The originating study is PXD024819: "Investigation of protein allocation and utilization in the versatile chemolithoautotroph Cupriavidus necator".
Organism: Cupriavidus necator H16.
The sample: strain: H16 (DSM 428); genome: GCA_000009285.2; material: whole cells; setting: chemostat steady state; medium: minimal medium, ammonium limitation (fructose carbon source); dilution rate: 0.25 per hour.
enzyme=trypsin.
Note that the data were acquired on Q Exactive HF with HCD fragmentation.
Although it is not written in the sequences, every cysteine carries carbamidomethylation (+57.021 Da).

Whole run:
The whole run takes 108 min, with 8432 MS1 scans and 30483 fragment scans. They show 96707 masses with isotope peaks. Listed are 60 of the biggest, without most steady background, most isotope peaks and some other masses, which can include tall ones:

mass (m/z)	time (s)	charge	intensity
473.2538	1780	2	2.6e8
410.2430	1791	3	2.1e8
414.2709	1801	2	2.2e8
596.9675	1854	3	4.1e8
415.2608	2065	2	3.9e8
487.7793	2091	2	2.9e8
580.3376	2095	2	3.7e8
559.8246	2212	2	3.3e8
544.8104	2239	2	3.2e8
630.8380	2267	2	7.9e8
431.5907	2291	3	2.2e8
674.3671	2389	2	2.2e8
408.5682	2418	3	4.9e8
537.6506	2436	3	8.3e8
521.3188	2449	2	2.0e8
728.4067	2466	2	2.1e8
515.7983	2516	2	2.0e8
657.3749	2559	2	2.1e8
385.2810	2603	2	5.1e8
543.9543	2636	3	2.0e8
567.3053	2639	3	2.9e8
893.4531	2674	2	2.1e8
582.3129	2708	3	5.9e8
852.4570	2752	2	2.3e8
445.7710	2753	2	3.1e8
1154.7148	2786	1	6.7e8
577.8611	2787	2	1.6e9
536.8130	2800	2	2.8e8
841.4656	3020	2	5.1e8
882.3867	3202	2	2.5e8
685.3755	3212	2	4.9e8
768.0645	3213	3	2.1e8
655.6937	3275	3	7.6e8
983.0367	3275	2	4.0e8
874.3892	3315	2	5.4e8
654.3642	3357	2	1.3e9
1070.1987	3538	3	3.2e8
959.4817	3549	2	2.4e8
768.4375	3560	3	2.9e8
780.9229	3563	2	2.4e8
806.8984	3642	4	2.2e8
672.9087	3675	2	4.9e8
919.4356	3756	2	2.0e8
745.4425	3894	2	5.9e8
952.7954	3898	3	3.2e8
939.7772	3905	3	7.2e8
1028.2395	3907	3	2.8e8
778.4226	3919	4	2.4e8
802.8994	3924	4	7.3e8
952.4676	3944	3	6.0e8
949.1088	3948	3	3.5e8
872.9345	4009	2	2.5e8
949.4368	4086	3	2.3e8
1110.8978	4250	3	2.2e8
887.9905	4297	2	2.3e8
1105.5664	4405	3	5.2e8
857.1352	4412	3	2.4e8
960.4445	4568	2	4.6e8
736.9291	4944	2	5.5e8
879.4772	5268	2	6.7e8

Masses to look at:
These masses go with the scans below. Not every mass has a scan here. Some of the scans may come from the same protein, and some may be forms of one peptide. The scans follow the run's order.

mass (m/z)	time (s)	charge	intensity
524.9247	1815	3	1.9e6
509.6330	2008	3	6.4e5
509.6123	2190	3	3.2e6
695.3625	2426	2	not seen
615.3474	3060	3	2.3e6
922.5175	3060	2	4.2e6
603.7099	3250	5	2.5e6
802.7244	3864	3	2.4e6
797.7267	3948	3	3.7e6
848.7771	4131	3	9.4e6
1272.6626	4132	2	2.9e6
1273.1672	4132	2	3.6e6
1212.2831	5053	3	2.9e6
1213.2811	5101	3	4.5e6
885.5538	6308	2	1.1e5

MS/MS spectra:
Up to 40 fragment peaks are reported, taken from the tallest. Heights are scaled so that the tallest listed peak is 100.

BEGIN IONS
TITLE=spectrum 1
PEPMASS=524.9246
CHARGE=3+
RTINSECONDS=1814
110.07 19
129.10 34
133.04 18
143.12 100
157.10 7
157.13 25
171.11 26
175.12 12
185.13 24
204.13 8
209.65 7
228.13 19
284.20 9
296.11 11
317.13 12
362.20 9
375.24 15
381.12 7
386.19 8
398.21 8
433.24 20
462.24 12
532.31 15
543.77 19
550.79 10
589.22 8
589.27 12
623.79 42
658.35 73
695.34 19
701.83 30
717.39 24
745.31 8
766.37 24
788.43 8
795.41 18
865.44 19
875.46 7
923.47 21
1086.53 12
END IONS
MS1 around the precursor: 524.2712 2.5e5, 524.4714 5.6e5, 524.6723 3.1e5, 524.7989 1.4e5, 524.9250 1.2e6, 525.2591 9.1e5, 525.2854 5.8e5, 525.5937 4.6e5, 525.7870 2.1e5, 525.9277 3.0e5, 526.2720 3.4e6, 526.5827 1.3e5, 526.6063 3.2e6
Fragment assignments: 175.12: y1 +R | 375.24: y3 +SL | 658.35: y6 +PAD | 795.41: y7 +H | 398.21: y7^2+ | 923.47: y9 +GA | 462.24: y9^2+ | 1086.53: y10 +Y | 543.77: y10^2+ | 623.79: y11^2+ +C | 701.83: y13^2+ +GV | 171.11: b2 +GI | 228.13: b3 +G | 143.12: a2 | 129.10: int GV-CO | 157.10: int GV | 317.13: int GVC | 381.12: int CYG | 110.07: Imm-H | 133.04: Imm-C(cam)
Match: GIGVCYGAHPADSLR 99%
Protein: HAD family hydrolase (H16_A2577, Q0K8L1)

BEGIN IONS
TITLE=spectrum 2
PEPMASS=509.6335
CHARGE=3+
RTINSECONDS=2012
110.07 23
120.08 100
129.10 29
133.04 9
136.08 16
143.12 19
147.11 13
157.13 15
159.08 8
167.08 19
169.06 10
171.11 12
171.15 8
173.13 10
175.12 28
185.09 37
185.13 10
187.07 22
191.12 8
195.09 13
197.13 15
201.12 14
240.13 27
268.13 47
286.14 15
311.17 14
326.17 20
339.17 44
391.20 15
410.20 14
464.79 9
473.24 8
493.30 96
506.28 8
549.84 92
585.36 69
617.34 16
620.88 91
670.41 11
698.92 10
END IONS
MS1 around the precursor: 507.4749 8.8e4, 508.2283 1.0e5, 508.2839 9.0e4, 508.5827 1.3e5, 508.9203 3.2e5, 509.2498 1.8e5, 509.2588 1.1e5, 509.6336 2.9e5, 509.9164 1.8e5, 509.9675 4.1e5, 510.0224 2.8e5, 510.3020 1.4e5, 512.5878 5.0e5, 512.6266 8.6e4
Fragment assignments: 175.12: y1 +R | 464.79: y8^2+ | 493.30: y9^2+ +G | 549.84: y10^2+ +L | 585.36: y11^2+ +A | 620.88: y12^2+ +A | 670.41: y13^2+ +V | 698.92: y14^2+ +G | 187.07: b2 +EG | 286.14: b3 +V | 169.06: b2-H2O | 268.13: b3-H2O | 339.17: b4-H2O | 410.20: b5-H2O | 159.08: a2 | 143.12: int VA-CO | 157.13: int AL-CO | 171.11: int VA | 185.13: int AL
Match: EGVAALGATQVVVRR at M+1 99%
Protein: Negative regulator of sigma24 activity (rseB, Q0K8M7)

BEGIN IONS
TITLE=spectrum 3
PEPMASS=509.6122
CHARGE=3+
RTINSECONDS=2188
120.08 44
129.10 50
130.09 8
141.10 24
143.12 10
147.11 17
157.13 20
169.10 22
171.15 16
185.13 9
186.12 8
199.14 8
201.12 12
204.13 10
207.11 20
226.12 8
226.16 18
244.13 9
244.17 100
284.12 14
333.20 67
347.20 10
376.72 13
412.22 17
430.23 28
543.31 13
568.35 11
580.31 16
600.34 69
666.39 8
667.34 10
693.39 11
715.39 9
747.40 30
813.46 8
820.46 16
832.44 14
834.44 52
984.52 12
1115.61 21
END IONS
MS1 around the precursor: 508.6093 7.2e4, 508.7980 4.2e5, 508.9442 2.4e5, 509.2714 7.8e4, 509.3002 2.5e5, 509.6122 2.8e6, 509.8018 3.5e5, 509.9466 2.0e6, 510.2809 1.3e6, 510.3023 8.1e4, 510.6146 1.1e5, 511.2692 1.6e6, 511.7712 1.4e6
Fragment assignments: 147.11: y1 +K | 244.17: y2 +P | 430.23: y4 +GE | 543.31: y5 +I | 600.34: y6 +G | 747.40: y7 +F | 834.44: y8 +S | 1115.61: y11 +PAI | 715.39: y14^2+ +ADK | 169.10: b2 +PA | 284.12: b3 +D | 412.22: b4 +K | 580.31: b6 +PA | 693.39: b7 +I | 347.20: b7^2+ | 984.52: b10 +SFG | 129.10: y1-H2O | 130.09: y1-NH3 | 226.16: y2-H2O | 141.10: a2 | 157.13: int AI-CO | 185.13: int AI | 201.12: int IS | 244.13: int DK | 120.08: Imm-F
Match: PADKPAISFGIGEPK 99%
Protein: Aminotransferase, class I and II (H16_A2065, Q0KA06)

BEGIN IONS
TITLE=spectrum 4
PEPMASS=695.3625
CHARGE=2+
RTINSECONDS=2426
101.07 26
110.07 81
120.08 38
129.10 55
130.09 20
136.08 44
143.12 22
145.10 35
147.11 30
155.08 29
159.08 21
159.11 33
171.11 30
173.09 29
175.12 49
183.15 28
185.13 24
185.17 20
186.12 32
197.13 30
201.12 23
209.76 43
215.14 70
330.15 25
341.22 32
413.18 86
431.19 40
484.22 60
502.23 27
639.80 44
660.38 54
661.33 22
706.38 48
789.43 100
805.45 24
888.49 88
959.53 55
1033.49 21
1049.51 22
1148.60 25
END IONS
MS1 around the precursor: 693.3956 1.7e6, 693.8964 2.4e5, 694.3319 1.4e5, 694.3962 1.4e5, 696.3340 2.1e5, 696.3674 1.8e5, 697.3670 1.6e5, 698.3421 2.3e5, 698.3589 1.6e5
Fragment assignments: 147.11: y1 +K | 341.22: y3 +PP | 660.38: y5 +YR | 789.43: y6 +E | 888.49: y7 +V | 959.53: y8 +A | 330.15: b3 +[-17.0265]-QFA | 431.19: b4 +T | 502.23: b5 +A | 1049.51: b9 | 129.10: y1-H2O | 130.09: y1-NH3 | 413.18: b4-H2O | 484.22: b5-H2O | 143.12: int AV-CO | 145.10: int AT-CO | 155.08: int AT-H2O | 171.11: int AV | 173.09: int AT | 101.07: Imm-Q | 120.08: Imm-F | 136.08: Imm-Y
Match: [-17.0265]-QFATAVEYRPPK 99%
Protein: Negative regulator of sigma24 activity (rseB, Q0K8M7)

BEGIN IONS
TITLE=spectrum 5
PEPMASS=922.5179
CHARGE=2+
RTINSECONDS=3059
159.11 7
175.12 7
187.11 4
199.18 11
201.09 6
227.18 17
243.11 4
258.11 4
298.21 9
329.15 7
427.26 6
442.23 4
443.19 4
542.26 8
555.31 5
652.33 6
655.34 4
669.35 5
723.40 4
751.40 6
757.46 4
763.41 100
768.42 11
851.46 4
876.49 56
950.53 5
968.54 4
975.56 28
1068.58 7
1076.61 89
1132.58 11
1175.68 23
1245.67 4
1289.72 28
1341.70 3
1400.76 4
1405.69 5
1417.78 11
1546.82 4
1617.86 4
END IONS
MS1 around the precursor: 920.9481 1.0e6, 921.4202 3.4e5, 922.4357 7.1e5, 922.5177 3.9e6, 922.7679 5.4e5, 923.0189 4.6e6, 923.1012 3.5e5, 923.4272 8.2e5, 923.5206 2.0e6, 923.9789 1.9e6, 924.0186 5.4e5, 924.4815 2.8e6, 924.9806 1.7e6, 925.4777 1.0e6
Fragment assignments: 175.12: y1 +R | 763.41: y7 | 876.49: y8 +L | 975.56: y9 +V | 1076.61: y10 +T | 1175.68: y11 +V | 1289.72: y12 +N | 1417.78: y13 +Q | 1546.82: y14 +E | 1617.86: y15 +A | 227.18: b2 +LL | 298.21: b3 +A | 427.26: b4 +E | 555.31: b5 +Q | 669.35: b6 +N | 768.42: b7 +V | 968.54: b9 +TV | 1400.76: y13-NH3 | 652.33: b6-NH3 | 751.40: b7-NH3 | 851.46: b8-H2O | 950.53: b9-H2O | 199.18: a2 | 201.09: int AE | 243.11: int QN | 258.11: int EQ | 329.15: int AEQ | 442.23: int LAEQ | 443.19: int AEQN
Match: LLAEQNVTVLPGSYLAR 99%
Protein: Aminotransferase, class I and II (H16_A2065, Q0KA06)

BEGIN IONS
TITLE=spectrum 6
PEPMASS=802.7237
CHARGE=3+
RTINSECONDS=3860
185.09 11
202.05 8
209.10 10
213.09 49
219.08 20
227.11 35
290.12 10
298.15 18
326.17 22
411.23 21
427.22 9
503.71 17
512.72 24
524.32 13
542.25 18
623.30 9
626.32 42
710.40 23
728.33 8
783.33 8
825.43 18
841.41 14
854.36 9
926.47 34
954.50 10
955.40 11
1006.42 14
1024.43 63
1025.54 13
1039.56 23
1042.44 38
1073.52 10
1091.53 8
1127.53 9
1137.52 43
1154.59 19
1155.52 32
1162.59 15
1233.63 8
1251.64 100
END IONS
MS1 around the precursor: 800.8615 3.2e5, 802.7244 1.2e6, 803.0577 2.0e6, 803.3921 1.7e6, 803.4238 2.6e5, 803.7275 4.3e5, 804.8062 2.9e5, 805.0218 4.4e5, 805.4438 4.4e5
Fragment assignments: 227.11: y2 +HA | 298.15: y3 +A | 411.23: y4 +L | 524.32: y5 +L | 710.40: y6 +W | 825.43: y7 +D | 926.47: y8 +T | 1039.56: y9 +L | 1154.59: y10 +D | 1251.64: y11 +P | 626.32: y11^2+ | 219.08: b2 +AM[+15.9949] | 290.12: b3 +A | 623.30: b6 +PVH | 783.33: b7 +C | 854.36: b8 +A | 955.40: b9 +T | 1042.44: b10 +S | 1155.52: b11 +I | 209.10: y2-H2O | 1233.63: y11-H2O | 1024.43: b10-H2O | 512.72: b10-H2O^2+ | 1091.53: b11-CH4SO | 1137.52: b11-H2O | 1127.53: a11 | 185.09: int PD-CO | 213.09: int PD | 326.17: int IPD | 427.22: int PDLT | 542.25: int PDLTD | 728.33: int PDLTDW
Match: AM[+15.9949]APVHCATSIPDLTDWLLAHA 99%
Protein: HAD family hydrolase (H16_A2577, Q0K8L1)

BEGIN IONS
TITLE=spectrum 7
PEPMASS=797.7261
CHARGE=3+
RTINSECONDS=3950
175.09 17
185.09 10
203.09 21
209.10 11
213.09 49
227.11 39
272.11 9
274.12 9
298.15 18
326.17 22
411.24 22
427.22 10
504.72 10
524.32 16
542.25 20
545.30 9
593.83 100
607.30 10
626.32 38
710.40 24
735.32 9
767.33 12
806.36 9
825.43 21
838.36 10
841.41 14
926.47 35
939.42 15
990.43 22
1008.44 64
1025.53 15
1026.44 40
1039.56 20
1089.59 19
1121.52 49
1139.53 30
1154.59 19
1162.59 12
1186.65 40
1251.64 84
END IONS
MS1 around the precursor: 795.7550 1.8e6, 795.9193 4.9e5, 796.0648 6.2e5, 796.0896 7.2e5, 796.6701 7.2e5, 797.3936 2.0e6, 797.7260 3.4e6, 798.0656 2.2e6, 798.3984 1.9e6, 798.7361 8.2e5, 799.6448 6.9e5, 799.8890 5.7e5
Fragment assignments: 227.11: y2 +HA | 298.15: y3 +A | 411.24: y4 +L | 524.32: y5 +L | 710.40: y6 +W | 825.43: y7 +D | 926.47: y8 +T | 1039.56: y9 +L | 1154.59: y10 +D | 1251.64: y11 +P | 626.32: y11^2+ | 203.09: b2 +AM | 274.12: b3 +A | 607.30: b6 +PVH | 767.33: b7 +C | 939.42: b9 +AT | 1026.44: b10 +S | 1139.53: b11 +I | 209.10: y2-H2O | 1008.44: b10-H2O | 504.72: b10-H2O^2+ | 1121.52: b11-H2O | 175.09: a2 | 185.09: int PD-CO | 213.09: int PD | 326.17: int IPD | 427.22: int PDLT | 542.25: int PDLTD
Match: AMAPVHCATSIPDLTDWLLAHA at M+1 99%
Protein: HAD family hydrolase (H16_A2577, Q0K8L1)

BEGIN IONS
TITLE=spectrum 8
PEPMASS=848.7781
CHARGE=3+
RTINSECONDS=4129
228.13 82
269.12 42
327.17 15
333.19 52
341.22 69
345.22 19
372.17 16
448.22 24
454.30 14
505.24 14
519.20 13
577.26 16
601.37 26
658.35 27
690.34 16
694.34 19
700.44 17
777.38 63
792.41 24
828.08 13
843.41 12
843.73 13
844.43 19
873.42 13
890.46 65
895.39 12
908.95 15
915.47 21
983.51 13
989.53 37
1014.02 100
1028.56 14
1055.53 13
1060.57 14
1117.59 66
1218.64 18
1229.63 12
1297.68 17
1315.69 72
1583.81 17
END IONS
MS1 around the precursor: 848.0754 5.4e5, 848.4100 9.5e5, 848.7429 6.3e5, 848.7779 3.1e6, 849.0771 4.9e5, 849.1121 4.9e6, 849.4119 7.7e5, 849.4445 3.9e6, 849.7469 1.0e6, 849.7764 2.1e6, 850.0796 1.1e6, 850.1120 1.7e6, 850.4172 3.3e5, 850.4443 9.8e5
Fragment assignments: 333.19: y2 +WK | 448.22: y3 +D | 577.26: y4 +E | 690.34: y5 +L | 777.38: y6 +S | 890.46: y7 +L | 989.53: y8 +V | 1060.57: y9 +A | 1117.59: y10 +G | 1218.64: y11 +T | 1315.69: y12 +P | 658.35: y12^2+ | 1583.81: y15 +PGN | 792.41: y15^2+ | 228.13: b2 +VQ | 341.22: b3 +L | 454.30: b4 +L | 601.37: b5 +F | 700.44: b6 +V | 1229.63: b11 | 1297.68: y12-H2O | 269.12: int PGN | 327.17: int PTGA
Match: VQLLFVCTPGNPTGAVLSLEDWK 99%
Protein: Aminotransferase, class I and II (H16_A2065, Q0KA06)

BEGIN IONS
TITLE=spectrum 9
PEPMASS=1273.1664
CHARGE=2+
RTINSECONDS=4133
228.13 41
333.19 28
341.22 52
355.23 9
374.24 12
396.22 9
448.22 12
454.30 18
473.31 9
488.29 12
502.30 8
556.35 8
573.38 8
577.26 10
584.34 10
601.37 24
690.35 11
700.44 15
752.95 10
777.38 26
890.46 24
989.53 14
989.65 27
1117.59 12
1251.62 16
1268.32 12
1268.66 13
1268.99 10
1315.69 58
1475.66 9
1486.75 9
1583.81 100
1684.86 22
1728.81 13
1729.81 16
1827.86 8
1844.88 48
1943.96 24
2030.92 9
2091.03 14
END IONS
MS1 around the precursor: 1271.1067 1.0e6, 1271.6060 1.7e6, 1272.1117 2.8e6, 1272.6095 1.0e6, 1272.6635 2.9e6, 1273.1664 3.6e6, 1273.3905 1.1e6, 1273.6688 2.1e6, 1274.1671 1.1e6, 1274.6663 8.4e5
Fragment assignments: 333.19: y2 +WK | 448.22: y3 +D | 577.26: y4 +E | 690.35: y5 +L | 777.38: y6 +S | 890.46: y7 +L | 989.53: y8 +V | 1117.59: y10 +GA | 1315.69: y12 +PT | 1486.75: y14 +GN | 1583.81: y15 +P | 1684.86: y16 +T | 1844.88: y17 +C | 1943.96: y18 +V | 2091.03: y19 +F | 228.13: b2 +VQ | 341.22: b3 +L | 454.30: b4 +L | 601.37: b5 +F | 700.44: b6 +V | 1827.86: y17-NH3 | 584.34: b5-NH3 | 573.38: a5 | 355.23: int QLL | 374.24: int LLF | 473.31: int LLFV | 502.30: int QLLF
Match: VQLLFVCTPGNPTGAVLSLEDWK at M+1 99%
Protein: Aminotransferase, class I and II (H16_A2065, Q0KA06)

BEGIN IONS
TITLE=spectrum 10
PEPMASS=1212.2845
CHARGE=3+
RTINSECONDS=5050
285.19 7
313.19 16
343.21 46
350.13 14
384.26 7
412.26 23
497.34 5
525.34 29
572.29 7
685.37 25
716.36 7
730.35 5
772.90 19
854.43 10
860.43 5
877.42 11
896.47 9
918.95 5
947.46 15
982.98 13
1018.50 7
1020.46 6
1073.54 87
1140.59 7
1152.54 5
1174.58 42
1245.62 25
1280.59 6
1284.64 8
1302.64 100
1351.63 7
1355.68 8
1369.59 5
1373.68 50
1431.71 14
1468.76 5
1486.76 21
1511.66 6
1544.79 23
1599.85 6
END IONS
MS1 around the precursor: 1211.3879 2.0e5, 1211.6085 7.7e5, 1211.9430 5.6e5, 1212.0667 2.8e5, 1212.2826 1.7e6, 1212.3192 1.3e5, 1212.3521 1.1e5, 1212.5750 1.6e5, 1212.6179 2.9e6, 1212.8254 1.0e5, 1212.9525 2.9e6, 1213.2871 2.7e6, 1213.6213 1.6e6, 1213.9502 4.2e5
Fragment assignments: 343.21: y3 +PAR | 730.35: y7 | 877.42: y8 +F | 1073.54: y10 +PV | 1174.58: y11 +T | 1245.62: y12 +A | 1302.64: y13 +G | 1373.68: y14 +A | 1486.76: y15 +L | 1599.85: y16 +L | 313.19: b4 | 412.26: b5 +V | 525.34: b6 +L | 685.37: b7 +C | 896.47: b9 +PN | 1140.59: b11 +PF | 1431.71: b13 +YQ | 1544.79: b14 +I | 1284.64: y13-H2O | 1355.68: y14-H2O | 1468.76: y15-H2O | 285.19: a4 | 384.26: a5 | 497.34: a6 | 350.13: int YEG
Match: AGALVLCPNPFYQIYEGAALLAGATPVFANSDPAR 99%
Protein: Aminotransferase, class I and II (H16_A2065, Q0KA06)

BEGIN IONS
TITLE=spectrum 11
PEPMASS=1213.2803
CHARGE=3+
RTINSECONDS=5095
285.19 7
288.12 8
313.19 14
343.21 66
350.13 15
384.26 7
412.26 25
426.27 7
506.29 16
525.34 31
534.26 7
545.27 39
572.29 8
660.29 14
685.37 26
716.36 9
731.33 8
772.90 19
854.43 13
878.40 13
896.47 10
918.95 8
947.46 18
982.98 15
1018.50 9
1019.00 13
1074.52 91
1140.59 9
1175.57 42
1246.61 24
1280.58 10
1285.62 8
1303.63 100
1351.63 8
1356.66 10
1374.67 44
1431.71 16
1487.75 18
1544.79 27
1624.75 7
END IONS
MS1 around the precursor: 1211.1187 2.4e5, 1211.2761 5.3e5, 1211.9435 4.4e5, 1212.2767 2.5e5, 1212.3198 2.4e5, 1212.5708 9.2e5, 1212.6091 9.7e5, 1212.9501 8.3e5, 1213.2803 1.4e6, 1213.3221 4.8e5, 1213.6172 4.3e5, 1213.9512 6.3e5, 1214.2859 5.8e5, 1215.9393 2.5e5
Fragment assignments: 343.21: y3 +PAR | 545.27: y5 +SD | 660.29: y6 +N[+0.9840] | 731.33: y7 +A | 878.40: y8 +F | 1074.52: y10 +PV | 1175.57: y11 +T | 1246.61: y12 +A | 1374.67: y14 +AG | 1487.75: y15 +L | 313.19: b4 | 412.26: b5 +V | 525.34: b6 +L | 685.37: b7 +C | 896.47: b9 +PN | 1140.59: b11 +PF | 1431.71: b13 +YQ | 1544.79: b14 +I | 1356.66: y14-H2O | 285.19: a4 | 384.26: a5 | 350.13: int YEG | 534.26: int QIYE
Match: AGALVLCPNPFYQIYEGAALLAGATPVFAN[+0.9840]SDPAR at M+2 90%
Protein: Aminotransferase, class I and II (H16_A2065, Q0KA06)

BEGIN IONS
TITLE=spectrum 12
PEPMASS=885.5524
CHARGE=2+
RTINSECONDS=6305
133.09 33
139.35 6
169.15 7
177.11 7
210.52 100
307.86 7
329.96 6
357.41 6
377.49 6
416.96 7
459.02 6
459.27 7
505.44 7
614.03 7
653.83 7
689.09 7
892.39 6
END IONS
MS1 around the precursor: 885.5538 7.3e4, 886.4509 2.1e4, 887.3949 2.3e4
Fragment assignments: no assignments
Match: no confident match

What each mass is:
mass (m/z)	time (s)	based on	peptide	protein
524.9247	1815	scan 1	GIGVCYGAHPADSLR	HAD family hydrolase (Q0K8L1)
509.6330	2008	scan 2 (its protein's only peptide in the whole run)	EGVAALGATQVVVRR at M+1	rseB (rests on one peptide)
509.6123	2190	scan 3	PADKPAISFGIGEPK	Aminotransferase, class I and II (Q0KA06)
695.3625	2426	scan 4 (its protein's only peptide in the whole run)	[-17.0265]-QFATAVEYRPPK	rseB (rests on one peptide)
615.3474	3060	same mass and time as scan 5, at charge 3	LLAEQNVTVLPGSYLAR	Aminotransferase, class I and II (Q0KA06)
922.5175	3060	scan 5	LLAEQNVTVLPGSYLAR	Aminotransferase, class I and II (Q0KA06)
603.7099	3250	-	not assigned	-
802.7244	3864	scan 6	AM[+15.9949]APVHCATSIPDLTDWLLAHA	HAD family hydrolase (Q0K8L1)
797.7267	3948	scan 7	AMAPVHCATSIPDLTDWLLAHA at M+1	HAD family hydrolase (Q0K8L1)
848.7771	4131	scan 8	VQLLFVCTPGNPTGAVLSLEDWK	Aminotransferase, class I and II (Q0KA06)
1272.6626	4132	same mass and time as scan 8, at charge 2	VQLLFVCTPGNPTGAVLSLEDWK	Aminotransferase, class I and II (Q0KA06)
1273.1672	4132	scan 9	VQLLFVCTPGNPTGAVLSLEDWK at M+1	Aminotransferase, class I and II (Q0KA06)
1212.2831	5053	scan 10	AGALVLCPNPFYQIYEGAALLAGATPVFANSDPAR	Aminotransferase, class I and II (Q0KA06)
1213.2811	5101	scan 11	AGALVLCPNPFYQIYEGAALLAGATPVFAN[+0.9840]SDPAR at M+2	Aminotransferase, class I and II (Q0KA06)
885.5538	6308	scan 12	not assigned	-

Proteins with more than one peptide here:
- Scans 1, 6 and 7: 2 peptides of HAD family hydrolase (H16_A2577, Q0K8L1). These scans cover residues 183-219 of its 219 residues.
- Scans 2 and 4: 2 peptides of Negative regulator of sigma24 activity (rseB, Q0K8M7). These scans cover residues 312-326 and 345-356 of its 359 residues.
- Scans 3, 5, 8, 9, 10 and 11: 4 peptides of Aminotransferase, class I and II (H16_A2065, Q0KA06). These scans cover residues 25-39, 115-149, 166-188 and 345-361 of its 399 residues.